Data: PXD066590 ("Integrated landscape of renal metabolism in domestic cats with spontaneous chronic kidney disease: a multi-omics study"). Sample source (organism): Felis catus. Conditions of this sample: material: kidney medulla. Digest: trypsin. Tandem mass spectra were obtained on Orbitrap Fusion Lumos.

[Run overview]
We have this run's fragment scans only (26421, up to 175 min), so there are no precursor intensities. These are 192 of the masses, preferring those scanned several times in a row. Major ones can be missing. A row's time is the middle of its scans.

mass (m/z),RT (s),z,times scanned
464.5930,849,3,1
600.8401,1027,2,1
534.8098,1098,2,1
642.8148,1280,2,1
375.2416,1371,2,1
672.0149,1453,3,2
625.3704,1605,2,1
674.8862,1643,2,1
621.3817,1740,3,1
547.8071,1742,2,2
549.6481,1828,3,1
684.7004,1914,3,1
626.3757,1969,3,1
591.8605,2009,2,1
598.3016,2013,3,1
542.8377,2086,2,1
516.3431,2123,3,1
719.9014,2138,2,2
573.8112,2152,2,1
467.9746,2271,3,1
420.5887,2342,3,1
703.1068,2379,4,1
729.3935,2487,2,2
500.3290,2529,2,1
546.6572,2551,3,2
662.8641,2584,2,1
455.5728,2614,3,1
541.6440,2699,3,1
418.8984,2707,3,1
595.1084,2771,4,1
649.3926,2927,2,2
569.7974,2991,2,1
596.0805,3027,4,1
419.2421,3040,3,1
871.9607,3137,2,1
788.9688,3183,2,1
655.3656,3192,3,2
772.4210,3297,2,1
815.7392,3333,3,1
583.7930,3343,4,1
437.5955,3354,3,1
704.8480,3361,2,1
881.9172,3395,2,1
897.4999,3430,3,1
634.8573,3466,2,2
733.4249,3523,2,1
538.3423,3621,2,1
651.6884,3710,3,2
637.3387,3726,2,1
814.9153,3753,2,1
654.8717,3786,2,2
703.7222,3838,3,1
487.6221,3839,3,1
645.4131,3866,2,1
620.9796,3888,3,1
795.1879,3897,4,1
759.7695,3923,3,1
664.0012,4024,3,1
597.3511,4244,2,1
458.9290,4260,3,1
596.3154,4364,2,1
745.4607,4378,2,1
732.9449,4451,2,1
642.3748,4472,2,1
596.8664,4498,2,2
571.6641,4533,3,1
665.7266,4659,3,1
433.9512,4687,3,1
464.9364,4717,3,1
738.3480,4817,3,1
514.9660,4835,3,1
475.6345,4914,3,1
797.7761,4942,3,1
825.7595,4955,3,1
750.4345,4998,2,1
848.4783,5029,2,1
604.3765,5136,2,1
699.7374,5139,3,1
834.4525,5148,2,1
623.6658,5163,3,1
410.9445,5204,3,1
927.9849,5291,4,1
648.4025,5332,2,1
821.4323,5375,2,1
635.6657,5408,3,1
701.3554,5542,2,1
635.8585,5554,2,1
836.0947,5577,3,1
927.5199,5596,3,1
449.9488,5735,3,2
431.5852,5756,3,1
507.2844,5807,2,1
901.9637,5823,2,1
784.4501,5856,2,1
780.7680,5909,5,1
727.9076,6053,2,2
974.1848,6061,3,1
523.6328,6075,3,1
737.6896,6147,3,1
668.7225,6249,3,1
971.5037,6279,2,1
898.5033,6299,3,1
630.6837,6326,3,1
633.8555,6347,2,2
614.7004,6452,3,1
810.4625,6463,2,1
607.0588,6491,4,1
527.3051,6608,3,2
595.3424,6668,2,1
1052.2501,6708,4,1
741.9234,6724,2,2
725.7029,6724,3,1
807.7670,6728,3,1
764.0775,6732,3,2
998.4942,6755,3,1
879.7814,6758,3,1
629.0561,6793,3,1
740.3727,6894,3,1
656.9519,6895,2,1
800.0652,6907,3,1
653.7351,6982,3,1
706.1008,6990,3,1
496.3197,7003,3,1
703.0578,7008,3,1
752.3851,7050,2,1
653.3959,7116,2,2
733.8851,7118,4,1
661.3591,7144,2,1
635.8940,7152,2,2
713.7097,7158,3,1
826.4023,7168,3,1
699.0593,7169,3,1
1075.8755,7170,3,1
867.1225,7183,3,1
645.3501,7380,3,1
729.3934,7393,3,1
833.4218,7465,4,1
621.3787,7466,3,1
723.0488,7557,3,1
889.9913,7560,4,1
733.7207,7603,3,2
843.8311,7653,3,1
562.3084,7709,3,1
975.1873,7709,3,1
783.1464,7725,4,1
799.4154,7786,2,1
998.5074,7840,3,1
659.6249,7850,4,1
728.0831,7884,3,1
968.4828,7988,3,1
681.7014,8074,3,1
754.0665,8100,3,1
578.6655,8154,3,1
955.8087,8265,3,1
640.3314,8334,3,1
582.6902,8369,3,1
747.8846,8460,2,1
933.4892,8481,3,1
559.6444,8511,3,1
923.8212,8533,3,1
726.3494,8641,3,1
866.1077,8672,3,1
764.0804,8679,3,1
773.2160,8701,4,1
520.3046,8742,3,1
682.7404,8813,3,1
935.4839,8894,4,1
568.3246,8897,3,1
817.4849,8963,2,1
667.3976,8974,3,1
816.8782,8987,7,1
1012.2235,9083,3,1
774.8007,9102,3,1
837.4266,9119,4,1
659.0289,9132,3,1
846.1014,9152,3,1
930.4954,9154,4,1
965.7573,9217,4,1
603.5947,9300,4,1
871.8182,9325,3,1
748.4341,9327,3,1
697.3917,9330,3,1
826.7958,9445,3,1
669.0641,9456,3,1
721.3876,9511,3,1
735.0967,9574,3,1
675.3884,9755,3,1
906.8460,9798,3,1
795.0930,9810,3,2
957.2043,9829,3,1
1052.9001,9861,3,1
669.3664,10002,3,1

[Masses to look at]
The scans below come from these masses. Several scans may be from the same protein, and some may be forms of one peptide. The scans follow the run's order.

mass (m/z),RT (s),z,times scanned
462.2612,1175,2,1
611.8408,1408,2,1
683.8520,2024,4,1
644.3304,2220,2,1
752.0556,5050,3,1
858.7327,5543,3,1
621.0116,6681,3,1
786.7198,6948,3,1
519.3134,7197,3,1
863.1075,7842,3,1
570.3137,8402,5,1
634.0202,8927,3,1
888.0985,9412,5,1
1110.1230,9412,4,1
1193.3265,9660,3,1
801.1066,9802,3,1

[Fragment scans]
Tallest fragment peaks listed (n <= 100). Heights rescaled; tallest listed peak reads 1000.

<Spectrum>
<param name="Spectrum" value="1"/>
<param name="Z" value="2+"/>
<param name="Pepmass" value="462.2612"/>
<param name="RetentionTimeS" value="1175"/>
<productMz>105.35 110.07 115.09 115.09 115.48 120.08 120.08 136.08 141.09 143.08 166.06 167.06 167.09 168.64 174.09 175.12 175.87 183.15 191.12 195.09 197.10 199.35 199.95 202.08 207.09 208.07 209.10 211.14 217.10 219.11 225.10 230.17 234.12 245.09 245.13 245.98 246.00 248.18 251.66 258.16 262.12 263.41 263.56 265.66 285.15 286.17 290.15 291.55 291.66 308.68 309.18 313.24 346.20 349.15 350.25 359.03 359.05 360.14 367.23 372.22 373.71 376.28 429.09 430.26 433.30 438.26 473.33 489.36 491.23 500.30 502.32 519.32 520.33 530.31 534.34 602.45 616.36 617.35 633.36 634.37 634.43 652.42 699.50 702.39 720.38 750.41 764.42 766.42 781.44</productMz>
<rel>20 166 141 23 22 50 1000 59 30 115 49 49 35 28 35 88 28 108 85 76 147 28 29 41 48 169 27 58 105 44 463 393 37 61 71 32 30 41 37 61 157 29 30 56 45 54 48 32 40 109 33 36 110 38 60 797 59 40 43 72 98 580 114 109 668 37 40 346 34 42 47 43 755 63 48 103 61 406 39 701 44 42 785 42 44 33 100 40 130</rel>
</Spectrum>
Suggested sequence: AAFNSGK[TMT6plex]
Estimated confidence: strong
Competing matches: none close
From: Glyceraldehyde-3-phosphate dehydrogenase (GAPDH, Q9N2D5)
Fragment assignments: y1 (376.28), y2 (433.30), y3 (520.33), y4 (634.37), y5 (781.44), b2 (143.08), b3 (290.15), b5 (491.23), y3-H2O (502.32), y4-H2O (616.36), y4-NH3 (617.35), y4-H2O(2+) (308.68), y4-NH3(2+) (309.18), y5-NH3 (764.42), a2 (115.09), int(NS-CO) (174.09), int(AF-CO) (191.12), int(NS) (202.08), int(AF) (219.11), int(FN-CO) (234.12), int(FN) (262.12), int(FNS) (349.15), imm. F (120.08), tag ion (230.17)

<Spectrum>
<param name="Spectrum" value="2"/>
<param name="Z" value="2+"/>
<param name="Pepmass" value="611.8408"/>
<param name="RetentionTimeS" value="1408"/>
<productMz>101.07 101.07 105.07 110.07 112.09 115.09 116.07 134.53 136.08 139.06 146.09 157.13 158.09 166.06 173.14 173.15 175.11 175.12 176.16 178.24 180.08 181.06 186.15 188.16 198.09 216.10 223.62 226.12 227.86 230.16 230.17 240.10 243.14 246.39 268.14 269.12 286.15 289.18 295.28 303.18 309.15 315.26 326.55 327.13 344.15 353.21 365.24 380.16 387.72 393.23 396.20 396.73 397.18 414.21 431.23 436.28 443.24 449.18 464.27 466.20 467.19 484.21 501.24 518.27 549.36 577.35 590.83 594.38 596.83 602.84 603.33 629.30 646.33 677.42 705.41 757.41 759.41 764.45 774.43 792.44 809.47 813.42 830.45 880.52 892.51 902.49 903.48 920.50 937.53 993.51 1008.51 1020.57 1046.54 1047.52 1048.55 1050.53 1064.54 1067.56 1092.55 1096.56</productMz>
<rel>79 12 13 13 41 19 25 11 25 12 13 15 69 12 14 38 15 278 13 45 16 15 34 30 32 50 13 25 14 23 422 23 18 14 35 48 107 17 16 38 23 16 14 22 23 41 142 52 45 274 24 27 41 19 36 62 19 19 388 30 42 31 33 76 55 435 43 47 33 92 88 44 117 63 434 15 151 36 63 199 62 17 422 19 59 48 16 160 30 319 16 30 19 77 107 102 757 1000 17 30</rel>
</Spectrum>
Suggested sequence: [TMT6plex]-YALQSQQR
Estimated confidence: very strong
Competing matches: none close
From: Acetyl-CoA acyltransferase 2 (ACAA2, A0ABI7Y556)
Fragment assignments: y1 (175.12), y2 (303.18), y3 (431.23), y4 (518.27), y5 (646.33), y6 (759.41), y7 (830.45), b1 (393.23), b2 (464.27), b3 (577.35), b4 (705.41), b5 (792.44), b6 (920.50), y1-NH3 (158.09), y2-NH3 (286.15), y3-NH3 (414.21), y4-NH3 (501.24), y5-NH3 (629.30), y7-NH3 (813.42), b5-H2O (774.43), b6-H2O (902.49), b6-NH3 (903.48), a1 (365.24), a2 (436.28), a3 (549.36), a4 (677.42), a5 (764.45), a6 (892.51), prec-H2O(2+) (602.84), prec-NH3(2+) (603.33), int(QS-H2O) (198.09), int(QS) (216.10), int(QSQ) (344.15), imm. Q (101.07), imm. R-NH3 (112.09), imm. Y (136.08), tag ion (230.17)

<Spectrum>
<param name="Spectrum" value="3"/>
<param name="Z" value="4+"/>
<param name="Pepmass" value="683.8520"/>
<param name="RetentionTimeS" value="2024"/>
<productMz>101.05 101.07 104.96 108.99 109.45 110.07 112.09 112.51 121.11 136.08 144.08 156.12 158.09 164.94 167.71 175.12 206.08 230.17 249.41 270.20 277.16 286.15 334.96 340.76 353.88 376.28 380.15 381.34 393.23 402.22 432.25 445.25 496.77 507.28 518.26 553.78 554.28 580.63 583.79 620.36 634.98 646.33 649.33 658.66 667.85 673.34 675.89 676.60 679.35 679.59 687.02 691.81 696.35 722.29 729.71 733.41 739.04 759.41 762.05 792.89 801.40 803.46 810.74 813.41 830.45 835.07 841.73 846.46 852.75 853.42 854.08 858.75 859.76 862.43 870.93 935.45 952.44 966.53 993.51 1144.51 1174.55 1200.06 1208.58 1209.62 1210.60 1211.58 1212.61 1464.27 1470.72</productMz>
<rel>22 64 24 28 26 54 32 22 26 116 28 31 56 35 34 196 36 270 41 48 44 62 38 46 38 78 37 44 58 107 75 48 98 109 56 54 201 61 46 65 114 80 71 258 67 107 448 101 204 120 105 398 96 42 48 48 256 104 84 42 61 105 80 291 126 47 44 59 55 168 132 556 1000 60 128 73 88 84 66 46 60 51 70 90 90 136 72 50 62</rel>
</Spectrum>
Compared with scan 2, the neutral mass is about 1509.71 Da heavier. Shared peaks include that scan's b1, y1, y4, y5, y6 and y7.
Suggested sequence: [TMT6plex]-YNISREDC[Carbamidomethyl]DK[TMT6plex]YALQSQQR
Estimated confidence: very strong
Competing matches: none close
From: Acetyl-CoA acyltransferase 2 (ACAA2, A0ABI7Y556)
Fragment assignments: y1 (175.12), y4 (518.26), y5 (646.33), y6 (759.41), y7 (830.45), y8 (993.51), y9(2+) (675.89), y10(2+) (733.41), y11(2+) (813.41), y12(2+) (870.93), y13(2+) (935.45), b1 (393.23), b2 (507.28), b3 (620.36), b5(2+) (432.25), b6(2+) (496.77), b7(2+) (554.28), b9(2+) (691.81), b10(3+) (580.63), b11(3+) (634.98), b12(3+) (658.66), b13(3+) (696.35), b14(3+) (739.04), b16(3+) (810.74), b17(3+) (853.42), y1-NH3 (158.09), y2-NH3 (286.15), b5-NH3 (846.46), prec-H2O(4+) (679.35), prec-NH3(4+) (679.59), imm. Q (101.07), imm. R-NH3 (112.09), imm. Y (136.08), tag ion (230.17)

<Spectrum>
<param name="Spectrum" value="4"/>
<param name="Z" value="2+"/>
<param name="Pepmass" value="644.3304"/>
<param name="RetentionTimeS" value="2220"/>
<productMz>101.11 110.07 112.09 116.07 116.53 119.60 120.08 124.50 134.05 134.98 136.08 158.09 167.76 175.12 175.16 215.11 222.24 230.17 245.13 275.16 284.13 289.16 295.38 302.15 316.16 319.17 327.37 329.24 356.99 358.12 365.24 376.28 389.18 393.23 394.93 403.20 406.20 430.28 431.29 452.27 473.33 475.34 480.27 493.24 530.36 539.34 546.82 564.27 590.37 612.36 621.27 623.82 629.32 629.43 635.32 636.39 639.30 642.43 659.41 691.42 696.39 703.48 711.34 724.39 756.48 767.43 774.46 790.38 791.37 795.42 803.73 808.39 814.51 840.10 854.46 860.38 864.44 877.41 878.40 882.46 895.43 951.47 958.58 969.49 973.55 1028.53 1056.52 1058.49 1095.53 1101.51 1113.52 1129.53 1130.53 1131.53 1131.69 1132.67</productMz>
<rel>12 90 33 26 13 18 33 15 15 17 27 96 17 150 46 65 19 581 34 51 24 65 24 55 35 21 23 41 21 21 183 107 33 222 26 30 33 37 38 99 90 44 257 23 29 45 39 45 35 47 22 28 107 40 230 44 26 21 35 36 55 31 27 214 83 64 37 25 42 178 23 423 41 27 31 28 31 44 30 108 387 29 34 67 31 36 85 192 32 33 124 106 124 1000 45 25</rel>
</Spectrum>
Suggested sequence: [TMT6plex]-YSPFASSSGR
Estimated confidence: very strong
Competing matches: none close
From: Methylcrotonoyl-CoA carboxylase 1 (MCCC1, A0ABI7YYC7)
Fragment assignments: y1 (175.12), y3 (319.17), y4 (406.20), y5 (493.24), y6 (564.27), y7 (711.34), y8 (808.39), y9 (895.43), b1 (393.23), b2 (480.27), b4 (724.39), b5 (795.42), b6 (882.46), b7 (969.49), b8 (1056.52), y1-NH3 (158.09), y2-NH3 (215.11), y3-NH3 (302.15), y4-NH3 (389.18), y8-H2O (790.38), y8-NH3 (791.37), y9-H2O (877.41), y9-NH3 (878.40), b6-H2O (864.44), b7-H2O (951.47), b9-H2O (1095.53), a1 (365.24), a2 (452.27), a4 (696.39), a5 (767.43), a6 (854.46), a8 (1028.53), prec-H2O(2+) (635.32), int(PF) (245.13), int(PFA) (316.16), int(SPFA) (403.20), imm. R-NH3 (112.09), imm. F (120.08), imm. Y (136.08), tag ion (230.17)

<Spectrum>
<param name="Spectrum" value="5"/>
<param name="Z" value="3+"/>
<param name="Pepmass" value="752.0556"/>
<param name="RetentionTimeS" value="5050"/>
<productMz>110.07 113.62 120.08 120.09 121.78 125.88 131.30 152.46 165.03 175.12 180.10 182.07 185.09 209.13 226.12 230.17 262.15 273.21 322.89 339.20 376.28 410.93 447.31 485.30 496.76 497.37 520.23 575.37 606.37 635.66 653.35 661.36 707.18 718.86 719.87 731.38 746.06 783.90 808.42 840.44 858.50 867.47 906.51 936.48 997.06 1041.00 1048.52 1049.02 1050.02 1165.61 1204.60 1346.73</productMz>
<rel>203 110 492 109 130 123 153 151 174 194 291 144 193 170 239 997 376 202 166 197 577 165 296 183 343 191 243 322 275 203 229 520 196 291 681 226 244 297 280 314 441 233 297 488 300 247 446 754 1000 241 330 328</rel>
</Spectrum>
Suggested sequence: [TMT6plex]-AC[Carbamidomethyl]TVFQLPDK[TMT6plex]DEESR selected as M+1
Estimated confidence: very strong
Competing matches: none close
From: RNA helicase (DNAI3, A0ABI7X8E1)
Fragment assignments: y1 (175.12), y2 (262.15), y4 (520.23), y6(2+) (496.76), y8 (1204.60), b4 (661.36), b5 (808.42), b6 (936.48), b11(2+) (867.47), a1 (273.21), prec-NH3(3+) (746.06), int(QLP) (339.20), imm. F (120.08), tag ion (230.17)

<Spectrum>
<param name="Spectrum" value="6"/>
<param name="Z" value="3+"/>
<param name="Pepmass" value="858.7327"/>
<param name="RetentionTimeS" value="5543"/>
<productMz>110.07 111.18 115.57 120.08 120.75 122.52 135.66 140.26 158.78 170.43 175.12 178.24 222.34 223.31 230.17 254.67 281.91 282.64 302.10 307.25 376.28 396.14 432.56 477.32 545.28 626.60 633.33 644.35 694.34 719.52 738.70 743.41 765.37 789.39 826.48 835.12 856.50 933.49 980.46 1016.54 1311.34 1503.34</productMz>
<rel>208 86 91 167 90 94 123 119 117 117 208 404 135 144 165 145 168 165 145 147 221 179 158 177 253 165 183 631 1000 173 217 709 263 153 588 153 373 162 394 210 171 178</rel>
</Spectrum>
Suggested sequence: [TMT6plex]-DAEVVLC[Carbamidomethyl]GGTESM[Oxidation]SQAPYC[Carbamidomethyl]VR
Estimated confidence: strong
Competing matches: none close
From: Acetyl-CoA acyltransferase 2 (ACAA2, A0ABI7Y556)
Fragment assignments: y1 (175.12), y5 (694.34), y6 (765.37), y8 (980.46), b3 (545.28), b4 (644.35), b5 (743.41), b6 (856.50), b7 (1016.54), tag ion (230.17)

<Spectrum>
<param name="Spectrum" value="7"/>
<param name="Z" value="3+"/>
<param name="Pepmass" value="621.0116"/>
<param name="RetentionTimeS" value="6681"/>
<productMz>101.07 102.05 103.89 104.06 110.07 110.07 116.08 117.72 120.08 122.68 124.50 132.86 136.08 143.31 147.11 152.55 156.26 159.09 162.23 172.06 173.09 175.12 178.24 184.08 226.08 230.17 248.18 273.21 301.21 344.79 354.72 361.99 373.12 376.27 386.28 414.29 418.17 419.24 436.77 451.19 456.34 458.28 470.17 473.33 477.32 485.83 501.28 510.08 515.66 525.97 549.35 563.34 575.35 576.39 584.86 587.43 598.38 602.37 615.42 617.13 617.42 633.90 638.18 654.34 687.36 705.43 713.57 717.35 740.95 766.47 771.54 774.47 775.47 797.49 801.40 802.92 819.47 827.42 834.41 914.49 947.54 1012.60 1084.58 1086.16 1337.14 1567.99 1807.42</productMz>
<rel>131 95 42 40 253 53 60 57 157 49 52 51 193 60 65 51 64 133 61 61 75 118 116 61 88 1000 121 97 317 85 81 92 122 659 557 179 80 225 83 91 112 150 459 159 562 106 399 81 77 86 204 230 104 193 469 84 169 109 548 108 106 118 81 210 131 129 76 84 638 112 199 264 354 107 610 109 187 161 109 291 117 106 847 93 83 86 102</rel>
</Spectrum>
Suggested sequence: [TMT6plex]-DGVWNLQNEVTK[TMT6plex]
Estimated confidence: very strong
Competing matches: none close
From: MPN domain-containing protein (PRPF8, A0ABI8AJX8)
Fragment assignments: y1 (376.27), y2 (477.32), y3 (576.39), y4 (705.43), y5 (819.47), y6 (947.54), b3 (501.28), b4 (687.36), b5 (801.40), b6 (914.49), imm. Q (101.07), imm. E (102.05), imm. W (159.09), tag ion (230.17)

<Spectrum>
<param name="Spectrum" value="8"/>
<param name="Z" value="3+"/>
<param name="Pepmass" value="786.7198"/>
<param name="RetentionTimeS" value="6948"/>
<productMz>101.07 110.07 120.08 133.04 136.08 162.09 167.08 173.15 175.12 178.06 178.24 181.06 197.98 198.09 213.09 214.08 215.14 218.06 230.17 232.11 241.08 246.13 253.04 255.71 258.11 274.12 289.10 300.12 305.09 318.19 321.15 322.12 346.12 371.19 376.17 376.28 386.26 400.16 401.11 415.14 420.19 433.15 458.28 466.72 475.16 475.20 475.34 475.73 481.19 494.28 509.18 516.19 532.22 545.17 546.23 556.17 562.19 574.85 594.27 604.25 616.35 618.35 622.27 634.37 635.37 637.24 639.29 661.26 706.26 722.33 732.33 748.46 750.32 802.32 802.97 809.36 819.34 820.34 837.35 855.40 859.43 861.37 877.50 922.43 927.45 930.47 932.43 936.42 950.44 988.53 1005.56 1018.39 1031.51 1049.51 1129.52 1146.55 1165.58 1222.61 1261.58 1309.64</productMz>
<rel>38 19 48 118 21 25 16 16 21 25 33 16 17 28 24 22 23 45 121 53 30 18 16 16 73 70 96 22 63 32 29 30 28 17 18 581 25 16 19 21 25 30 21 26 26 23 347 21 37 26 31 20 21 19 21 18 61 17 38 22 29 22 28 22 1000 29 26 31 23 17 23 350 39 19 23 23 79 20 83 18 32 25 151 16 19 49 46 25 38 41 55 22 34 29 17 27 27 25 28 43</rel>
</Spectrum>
Suggested sequence: LC[Carbamidomethyl]GSGFQSIVSGC[Carbamidomethyl]QEIC[Carbamidomethyl]VK[TMT6plex]
Estimated confidence: very strong
Competing matches: none close
From: Acetyl-CoA acyltransferase 2 (ACAA2, A0ABI7Y556)
Fragment assignments: y1 (376.28), y2 (475.34), y3 (635.37), y3(2+) (318.19), y4 (748.46), y5 (877.50), y6 (1005.56), y7 (1165.58), y8 (1222.61), y9 (1309.64), b2 (274.12), b5 (475.20), b6 (622.27), b7 (750.32), b8 (837.35), b9 (950.44), b10 (1049.51), y6-NH3 (988.53), y6-H2O(2+) (494.28), b4-H2O (400.16), b6-H2O (604.25), b8-H2O (819.34), b9-H2O (932.43), a2 (246.13), a6 (594.27), a7 (722.33), a8 (809.36), int(C[Carbamidomethyl]G) (218.06), int(QE) (258.11), int(C[Carbamidomethyl]Q) (289.10), int(C[Carbamidomethyl]GS) (305.09), int(GC[Carbamidomethyl]Q) (346.12), int(QEI) (371.19), int(SGFQ) (420.19), int(SGC[Carbamidomethyl]Q) (433.15), int(GC[Carbamidomethyl]QE) (475.16), imm. Q (101.07), imm. F (120.08), imm. C(cam) (133.04), tag ion (230.17)

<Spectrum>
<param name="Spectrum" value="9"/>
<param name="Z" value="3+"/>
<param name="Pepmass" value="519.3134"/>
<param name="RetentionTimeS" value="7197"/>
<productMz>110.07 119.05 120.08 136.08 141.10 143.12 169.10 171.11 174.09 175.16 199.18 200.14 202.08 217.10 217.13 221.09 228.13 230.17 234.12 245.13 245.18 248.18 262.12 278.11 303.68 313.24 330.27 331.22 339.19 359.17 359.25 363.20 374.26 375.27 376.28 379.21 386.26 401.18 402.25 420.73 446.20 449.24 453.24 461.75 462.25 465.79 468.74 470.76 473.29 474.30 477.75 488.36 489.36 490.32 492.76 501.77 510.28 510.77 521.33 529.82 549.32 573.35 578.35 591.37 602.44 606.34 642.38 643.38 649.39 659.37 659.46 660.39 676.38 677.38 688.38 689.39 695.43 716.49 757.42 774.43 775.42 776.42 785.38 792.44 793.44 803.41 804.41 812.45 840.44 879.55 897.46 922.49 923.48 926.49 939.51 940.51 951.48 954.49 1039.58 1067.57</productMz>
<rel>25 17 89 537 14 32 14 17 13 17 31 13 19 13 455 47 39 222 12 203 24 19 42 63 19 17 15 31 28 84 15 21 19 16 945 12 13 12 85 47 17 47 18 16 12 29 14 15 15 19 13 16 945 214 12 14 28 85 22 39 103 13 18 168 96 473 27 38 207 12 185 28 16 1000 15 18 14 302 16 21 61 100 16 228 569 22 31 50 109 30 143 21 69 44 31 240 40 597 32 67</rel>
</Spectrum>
Suggested sequence: [TMT6plex]-TAFGAYGGLLK[TMT6plex]
Estimated confidence: very strong
Competing matches: none close
From: Acetyl-CoA acyltransferase 2 (ACAA2, A0ABI7Y556)
Fragment assignments: y1 (376.28), y2 (489.36), y2(2+) (245.18), y3 (602.44), y4 (659.46), y5 (716.49), y6 (879.55), b1 (331.22), b2 (402.25), b3 (549.32), b4 (606.34), b5 (677.38), b6 (840.44), b7 (897.46), b8 (954.49), b9 (1067.57), y1-NH3 (359.25), b5-H2O (659.37), a2 (374.26), a3 (521.33), a4 (578.35), a5 (649.39), a6 (812.45), a8 (926.49), a9 (1039.58), int(GL-CO) (143.12), int(GL) (171.11), int(YG) (221.09), int(GGL) (228.13), int(YGG) (278.11), imm. F (120.08), imm. Y (136.08), tag ion (230.17)

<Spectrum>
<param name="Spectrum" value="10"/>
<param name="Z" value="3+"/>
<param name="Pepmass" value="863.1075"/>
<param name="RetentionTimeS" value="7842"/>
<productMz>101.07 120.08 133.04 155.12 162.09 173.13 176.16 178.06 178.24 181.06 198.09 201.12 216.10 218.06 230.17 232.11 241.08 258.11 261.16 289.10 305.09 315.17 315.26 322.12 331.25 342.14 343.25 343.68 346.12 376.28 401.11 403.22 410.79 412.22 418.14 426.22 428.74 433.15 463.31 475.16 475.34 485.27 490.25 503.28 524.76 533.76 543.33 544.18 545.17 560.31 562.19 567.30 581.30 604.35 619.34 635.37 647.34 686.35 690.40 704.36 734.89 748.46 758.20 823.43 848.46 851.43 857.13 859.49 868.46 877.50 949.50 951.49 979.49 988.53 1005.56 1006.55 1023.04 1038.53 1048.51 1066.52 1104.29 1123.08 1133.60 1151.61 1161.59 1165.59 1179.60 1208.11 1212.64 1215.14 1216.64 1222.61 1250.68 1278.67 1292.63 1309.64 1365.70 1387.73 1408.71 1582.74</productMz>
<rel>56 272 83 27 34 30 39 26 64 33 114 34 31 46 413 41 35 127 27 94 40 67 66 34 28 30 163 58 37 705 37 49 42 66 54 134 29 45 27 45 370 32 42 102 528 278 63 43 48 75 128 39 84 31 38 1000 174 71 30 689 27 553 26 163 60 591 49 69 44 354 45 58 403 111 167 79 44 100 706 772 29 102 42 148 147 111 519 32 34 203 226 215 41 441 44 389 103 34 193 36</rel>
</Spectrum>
Compared with scan 8, the neutral mass is about 229.16 Da heavier. The peaks in common include that scan's y2, y3, y4, y5, y6, y7, y8 and y9. Shifted by that mass: scan 8's b2 to 503.28, b5 to 704.36, b6 to 851.43, b7 to 979.49, b8 to 1066.52.
Suggested sequence: [TMT6plex]-LC[Carbamidomethyl]GSGFQSIVSGC[Carbamidomethyl]QEIC[Carbamidomethyl]VK[TMT6plex]
Estimated confidence: very strong
Competing matches: none close
From: Acetyl-CoA acyltransferase 2 (ACAA2, A0ABI7Y556)
Fragment assignments: y1 (376.28), y2 (475.34), y3 (635.37), y4 (748.46), y5 (877.50), y6 (1005.56), y7 (1165.59), y8 (1222.61), y9 (1309.64), y10 (1408.71), b1 (343.25), b2 (503.28), b3 (560.31), b4 (647.34), b5 (704.36), b6 (851.43), b7 (979.49), b8 (1066.52), b9 (1179.60), b10 (1278.67), b11 (1365.70), b13 (1582.74), y5-H2O (859.49), y6-NH3 (988.53), y9-NH3 (1292.63), b2-H2O (485.27), b5-H2O (686.35), b8-H2O (1048.51), b9-H2O (1161.59), a1 (315.26), a4 (619.34), a6 (823.43), a7 (951.49), a8 (1038.53), a9 (1151.61), a10 (1250.68), int(SI-CO) (173.13), int(QS-H2O) (198.09), int(SI) (201.12), int(QS) (216.10), int(C[Carbamidomethyl]G) (218.06), int(QE) (258.11), int(C[Carbamidomethyl]Q) (289.10), int(C[Carbamidomethyl]GS) (305.09), int(GC[Carbamidomethyl]Q) (346.12), int(C[Carbamidomethyl]QE) (418.14), int(SGC[Carbamidomethyl]Q) (433.15), int(GC[Carbamidomethyl]QE) (475.16), imm. Q (101.07), imm. F (120.08), imm. C(cam) (133.04), tag ion (230.17)

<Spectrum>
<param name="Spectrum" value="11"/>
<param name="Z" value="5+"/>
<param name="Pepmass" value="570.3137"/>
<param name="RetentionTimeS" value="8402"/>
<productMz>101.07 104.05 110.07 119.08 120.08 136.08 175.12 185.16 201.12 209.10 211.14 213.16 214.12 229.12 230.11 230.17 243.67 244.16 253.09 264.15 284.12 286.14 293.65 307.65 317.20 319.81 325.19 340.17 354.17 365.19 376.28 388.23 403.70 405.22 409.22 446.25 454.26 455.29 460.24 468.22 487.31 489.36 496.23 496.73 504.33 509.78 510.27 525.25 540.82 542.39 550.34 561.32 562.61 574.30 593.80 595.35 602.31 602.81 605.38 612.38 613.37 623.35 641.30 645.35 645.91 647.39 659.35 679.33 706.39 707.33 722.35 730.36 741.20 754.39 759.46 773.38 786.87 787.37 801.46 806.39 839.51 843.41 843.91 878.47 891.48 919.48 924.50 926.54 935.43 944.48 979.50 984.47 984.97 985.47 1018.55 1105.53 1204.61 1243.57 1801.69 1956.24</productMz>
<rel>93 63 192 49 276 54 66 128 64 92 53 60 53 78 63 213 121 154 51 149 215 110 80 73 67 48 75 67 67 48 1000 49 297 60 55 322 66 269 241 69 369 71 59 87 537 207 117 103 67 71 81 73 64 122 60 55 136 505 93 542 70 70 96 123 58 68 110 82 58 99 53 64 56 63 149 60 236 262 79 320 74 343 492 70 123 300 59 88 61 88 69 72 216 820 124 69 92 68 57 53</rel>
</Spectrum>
Suggested sequence: VIHDHFGIVEGLMTTVHAITATQK[TMT6plex]
Estimated confidence: very strong
Competing matches: none close
From: Glyceraldehyde-3-phosphate dehydrogenase (GAPDH, Q9N2D5)
Fragment assignments: y1 (376.28), y2 (504.33), y3 (605.38), b2 (213.16), b5 (602.31), b7 (806.39), b7(2+) (403.70), b8 (919.48), b8(2+) (460.24), b9 (1018.55), b9(2+) (509.78), b10(2+) (574.30), b11 (1204.61), b11(2+) (602.81), b12(2+) (659.35), b18(2+) (979.50), y2-NH3 (487.31), y2-NH3(2+) (244.16), y5-H2O (759.46), y8-H2O(2+) (540.82), b11-H2O(2+) (593.80), a2 (185.16), a8 (891.48), int(VEG) (286.14), int(TVHA) (409.22), imm. Q (101.07), imm. M (104.05), imm. H (110.07), imm. F (120.08), tag ion (230.17)

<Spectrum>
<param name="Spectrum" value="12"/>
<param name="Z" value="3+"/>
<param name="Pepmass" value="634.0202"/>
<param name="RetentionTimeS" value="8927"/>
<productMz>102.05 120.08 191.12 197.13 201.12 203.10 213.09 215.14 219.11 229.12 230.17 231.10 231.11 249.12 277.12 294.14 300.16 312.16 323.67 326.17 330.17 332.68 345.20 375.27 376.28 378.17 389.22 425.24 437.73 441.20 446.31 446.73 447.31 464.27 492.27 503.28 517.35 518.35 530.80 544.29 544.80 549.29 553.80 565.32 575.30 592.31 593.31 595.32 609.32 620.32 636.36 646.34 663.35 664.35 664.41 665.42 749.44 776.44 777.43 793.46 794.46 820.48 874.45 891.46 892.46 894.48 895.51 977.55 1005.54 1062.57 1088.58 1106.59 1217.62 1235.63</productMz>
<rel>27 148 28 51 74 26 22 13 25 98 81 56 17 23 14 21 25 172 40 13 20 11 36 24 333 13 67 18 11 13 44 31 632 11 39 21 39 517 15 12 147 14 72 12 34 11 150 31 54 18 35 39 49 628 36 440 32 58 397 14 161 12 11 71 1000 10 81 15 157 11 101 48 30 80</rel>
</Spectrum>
Suggested sequence: [TMT6plex]-DFTAIDLTEFAAK[TMT6plex]
Estimated confidence: very strong
Competing matches: none close
From: Acetyl-CoA acyltransferase 2 (ACAA2, A0ABI7Y556)
Fragment assignments: y1 (376.28), y2 (447.31), y3 (518.35), y4 (665.42), y5 (794.46), y6 (895.51), b1 (345.20), b2 (492.27), b3 (593.31), b4 (664.35), b5 (777.43), b6 (892.46), b7 (1005.54), b8 (1106.59), b9 (1235.63), y5-NH3(2+) (389.22), y8-NH3(2+) (553.80), b3-H2O (575.30), b4-H2O (646.34), b6-H2O (874.45), b8-H2O (1088.58), b9-H2O (1217.62), a2 (464.27), a3 (565.32), a4 (636.36), a5 (749.44), a7 (977.55), int(FA-CO) (191.12), int(LT-H2O) (197.13), int(ID-CO) (201.12), int(TE-CO) (203.10), int(TE-H2O) (213.09), int(LT) (215.14), int(FA) (219.11), int(ID) (229.12), int(TE) (231.10), int(FT-H2O) (231.11), int(FT) (249.12), int(EF) (277.12), int(AID) (300.16), int(DLT-H2O) (312.16), int(DLT) (330.17), int(TEF) (378.17), imm. E (102.05), imm. F (120.08), tag ion (230.17)

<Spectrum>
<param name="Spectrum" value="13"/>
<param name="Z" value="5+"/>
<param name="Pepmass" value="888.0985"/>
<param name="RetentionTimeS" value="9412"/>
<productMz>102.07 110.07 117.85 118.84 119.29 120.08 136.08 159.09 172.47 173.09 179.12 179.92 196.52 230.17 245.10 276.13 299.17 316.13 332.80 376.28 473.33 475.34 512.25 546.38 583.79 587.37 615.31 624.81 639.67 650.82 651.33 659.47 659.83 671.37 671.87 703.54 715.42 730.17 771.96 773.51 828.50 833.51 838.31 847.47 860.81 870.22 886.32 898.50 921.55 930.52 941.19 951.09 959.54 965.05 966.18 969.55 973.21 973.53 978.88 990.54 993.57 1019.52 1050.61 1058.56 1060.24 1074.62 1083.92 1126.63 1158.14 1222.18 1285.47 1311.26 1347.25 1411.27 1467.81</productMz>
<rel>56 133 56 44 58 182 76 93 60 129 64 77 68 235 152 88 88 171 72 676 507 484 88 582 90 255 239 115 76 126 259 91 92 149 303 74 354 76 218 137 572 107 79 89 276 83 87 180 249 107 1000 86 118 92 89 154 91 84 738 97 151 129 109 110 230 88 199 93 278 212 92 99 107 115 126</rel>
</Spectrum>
Suggested sequence: [TMT6plex]-LGSDLK[TMT6plex]LEDILWSGLTDQHIQLPM[Oxidation]AITAENLAVK[TMT6plex]
Estimated confidence: very strong
Competing matches: none close
From: Acetyl-CoA acyltransferase 2 (ACAA2, A0ABI7Y556)
Fragment assignments: y1 (376.28), y2 (475.34), y3 (546.38), y4 (659.47), y5 (773.51), y8 (1074.62), b5 (715.42), b10(2+) (771.96), b11(2+) (828.50), b12(2+) (921.55), b14(2+) (993.57), b17(2+) (1158.14), b18(2+) (1222.18), b19(3+) (860.81), b20(2+) (1347.25), b20(3+) (898.50), b21(2+) (1411.27), b21(3+) (941.19), b22(2+) (1467.81), b22(3+) (978.88), b24(3+) (1060.24), b25(3+) (1083.92), int(TA) (173.09), int(PM[Oxidation]) (245.10), int(NLA) (299.17), int(PM[Oxidation]A) (316.13), imm. H (110.07), imm. W (159.09), tag ion (230.17)

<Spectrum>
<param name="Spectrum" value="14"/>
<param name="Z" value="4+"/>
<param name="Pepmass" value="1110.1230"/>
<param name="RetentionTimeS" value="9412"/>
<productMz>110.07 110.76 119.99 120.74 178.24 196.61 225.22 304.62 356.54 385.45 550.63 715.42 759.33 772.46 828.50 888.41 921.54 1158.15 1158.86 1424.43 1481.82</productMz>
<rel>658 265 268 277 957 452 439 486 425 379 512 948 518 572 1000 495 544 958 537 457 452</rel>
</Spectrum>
Suggested sequence: [TMT6plex]-LGSDLK[TMT6plex]LEDILWSGLTDQHIQLPM[Oxidation]AITAENLAVK[TMT6plex] selected as M+1
Estimated confidence: very weak
Competing matches: none close
From: Acetyl-CoA acyltransferase 2 (ACAA2, A0ABI7Y556), if the peptide is right
Fragment assignments: b5 (715.42), b11(2+) (828.50), b12(2+) (921.54), b17(2+) (1158.15), imm. H (110.07)

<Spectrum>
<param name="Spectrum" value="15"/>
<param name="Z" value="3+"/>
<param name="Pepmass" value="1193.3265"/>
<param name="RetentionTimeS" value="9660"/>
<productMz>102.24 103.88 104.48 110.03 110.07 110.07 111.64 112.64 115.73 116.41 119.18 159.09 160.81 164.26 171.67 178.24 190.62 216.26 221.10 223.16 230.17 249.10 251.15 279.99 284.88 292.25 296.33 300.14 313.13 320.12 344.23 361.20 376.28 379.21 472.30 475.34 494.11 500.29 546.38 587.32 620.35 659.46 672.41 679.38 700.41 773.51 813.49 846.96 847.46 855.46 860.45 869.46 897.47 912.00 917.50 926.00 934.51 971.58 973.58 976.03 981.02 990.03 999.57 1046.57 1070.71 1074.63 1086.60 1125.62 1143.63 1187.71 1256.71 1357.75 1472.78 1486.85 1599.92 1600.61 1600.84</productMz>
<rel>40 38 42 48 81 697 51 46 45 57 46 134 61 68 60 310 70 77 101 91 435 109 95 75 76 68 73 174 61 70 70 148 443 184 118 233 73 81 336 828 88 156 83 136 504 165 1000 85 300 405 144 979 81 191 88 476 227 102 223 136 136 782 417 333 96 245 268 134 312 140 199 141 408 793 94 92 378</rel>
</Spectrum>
Against scan 13, this peptide measures about 858.50 Da lighter. Recurring here: that scan's y1, y2, y3, y4, y5 and y8.
Suggested sequence: [TMT6plex]-LEDILWSGLTDQHIQLPMAITAENLAVK[TMT6plex]
Estimated confidence: very strong
Competing matches: none close
From: Acetyl-CoA acyltransferase 2 (ACAA2, A0ABI7Y556)
Fragment assignments: y1 (376.28), y2 (475.34), y3 (546.38), y4 (659.46), y5 (773.51), y7 (973.58), y8 (1074.63), y9 (1187.71), y12 (1486.85), y13 (1599.92), b2 (472.30), b3 (587.32), b4 (700.41), b5 (813.49), b6 (999.57), b7 (1086.60), b8 (1143.63), b9 (1256.71), b10 (1357.75), b11 (1472.78), b12 (1600.84), b13(2+) (869.46), b14(2+) (926.00), b15(2+) (990.03), b16(2+) (1046.57), b8-H2O (1125.62), b13-H2O(2+) (860.45), b15-H2O(2+) (981.02), a4 (672.41), a6 (971.58), int(HI-CO) (223.16), int(HI) (251.15), int(PMA) (300.14), int(QHI) (379.21), int(ILWS) (500.29), imm. H (110.07), imm. W (159.09), tag ion (230.17)

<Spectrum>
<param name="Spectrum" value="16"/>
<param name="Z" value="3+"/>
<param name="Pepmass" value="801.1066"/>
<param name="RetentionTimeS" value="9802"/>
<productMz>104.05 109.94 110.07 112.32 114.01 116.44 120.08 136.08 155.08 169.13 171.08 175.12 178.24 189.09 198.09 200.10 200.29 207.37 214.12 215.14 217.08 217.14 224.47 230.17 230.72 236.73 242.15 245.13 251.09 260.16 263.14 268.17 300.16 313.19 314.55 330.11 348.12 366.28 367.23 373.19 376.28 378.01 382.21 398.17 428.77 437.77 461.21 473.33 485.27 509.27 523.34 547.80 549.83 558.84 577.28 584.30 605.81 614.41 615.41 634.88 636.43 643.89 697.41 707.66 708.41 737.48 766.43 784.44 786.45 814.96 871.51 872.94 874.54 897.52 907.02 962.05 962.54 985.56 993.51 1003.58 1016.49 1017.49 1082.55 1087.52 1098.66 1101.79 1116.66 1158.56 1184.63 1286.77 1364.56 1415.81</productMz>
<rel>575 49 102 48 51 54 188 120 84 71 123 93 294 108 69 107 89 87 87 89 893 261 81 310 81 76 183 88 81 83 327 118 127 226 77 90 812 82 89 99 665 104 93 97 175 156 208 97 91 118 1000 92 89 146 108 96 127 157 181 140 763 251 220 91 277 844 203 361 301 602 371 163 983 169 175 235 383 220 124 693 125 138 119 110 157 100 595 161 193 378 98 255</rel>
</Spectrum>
Suggested sequence: TDMIQALGGVEGILEHTLFK[TMT6plex]
Estimated confidence: very strong
Competing matches: none close
From: MPN domain-containing protein (PRPF8, A0ABI8AJX8)
Fragment assignments: y1 (376.28), y2 (523.34), y3 (636.43), y4 (737.48), y5 (874.54), y5(2+) (437.77), y6 (1003.58), y7 (1116.66), y7(2+) (558.84), y9 (1286.77), y9(2+) (643.89), y10 (1415.81), y10(2+) (708.41), y12(2+) (786.45), y13(2+) (814.96), y14(2+) (871.51), y15(2+) (907.02), b2 (217.08), b3 (348.12), b4 (461.21), y5-H2O(2+) (428.77), y6-H2O (985.56), y7-H2O (1098.66), y7-H2O(2+) (549.83), y9-H2O(2+) (634.88), y16-H2O(2+) (962.05), y16-NH3(2+) (962.54), b3-H2O (330.11), a2 (189.09), int(QA) (200.10), int(GGV) (214.12), int(TL) (215.14), int(MI-CO) (217.14), int(IQ) (242.15), int(MI) (245.13), int(EGI) (300.16), int(IQA) (313.19), int(MIQ) (373.19), imm. M (104.05), imm. H (110.07), imm. F (120.08), tag ion (230.17)

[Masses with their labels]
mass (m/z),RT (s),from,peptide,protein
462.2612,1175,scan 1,AAFNSGK[TMT6plex],GAPDH
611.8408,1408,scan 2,[TMT6plex]-YALQSQQR,ACAA2
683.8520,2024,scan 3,[TMT6plex]-YNISREDC[Carbamidomethyl]DK[TMT6plex]YALQSQQR,ACAA2
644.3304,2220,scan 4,[TMT6plex]-YSPFASSSGR,MCCC1
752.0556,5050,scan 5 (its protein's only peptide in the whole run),[TMT6plex]-AC[Carbamidomethyl]TVFQLPDK[TMT6plex]DEESR selected as M+1,DNAI3 (rests on one peptide)
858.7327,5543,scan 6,[TMT6plex]-DAEVVLC[Carbamidomethyl]GGTESM[Oxidation]SQAPYC[Carbamidomethyl]VR,ACAA2
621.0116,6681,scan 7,[TMT6plex]-DGVWNLQNEVTK[TMT6plex],PRPF8
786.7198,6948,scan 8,LC[Carbamidomethyl]GSGFQSIVSGC[Carbamidomethyl]QEIC[Carbamidomethyl]VK[TMT6plex],ACAA2
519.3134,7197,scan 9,[TMT6plex]-TAFGAYGGLLK[TMT6plex],ACAA2
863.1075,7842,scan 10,[TMT6plex]-LC[Carbamidomethyl]GSGFQSIVSGC[Carbamidomethyl]QEIC[Carbamidomethyl]VK[TMT6plex],ACAA2
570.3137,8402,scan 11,VIHDHFGIVEGLMTTVHAITATQK[TMT6plex],GAPDH
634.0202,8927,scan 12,[TMT6plex]-DFTAIDLTEFAAK[TMT6plex],ACAA2
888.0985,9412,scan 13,[TMT6plex]-LGSDLK[TMT6plex]LEDILWSGLTDQHIQLPM[Oxidation]AITAENLAVK[TMT6plex],ACAA2
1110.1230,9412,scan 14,[TMT6plex]-LGSDLK[TMT6plex]LEDILWSGLTDQHIQLPM[Oxidation]AITAENLAVK[TMT6plex] selected as M+1 (only a guess),"ACAA2, if the peptide is right"
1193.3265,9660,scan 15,[TMT6plex]-LEDILWSGLTDQHIQLPMAITAENLAVK[TMT6plex],ACAA2
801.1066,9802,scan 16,TDMIQALGGVEGILEHTLFK[TMT6plex],PRPF8

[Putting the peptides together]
- Scans 1 and 11: 2 peptides of Glyceraldehyde-3-phosphate dehydrogenase (GAPDH, Q9N2D5). These scans cover residues 19-25 and 161-184 of its 333 residues.
- Scans 2, 3, 6, 8, 9, 10, 12, 13 and 15: 8 peptides of Acetyl-CoA acyltransferase 2 (ACAA2, A0ABI7Y556). These scans cover residues 15-38, 91-130 and 138-189 of its 397 residues. Scan 14 may belong here too.
- Scans 7 and 16: 2 peptides of MPN domain-containing protein (PRPF8, A0ABI8AJX8). These scans cover residues 1246-1257 and 1507-1526 of its 2370 residues.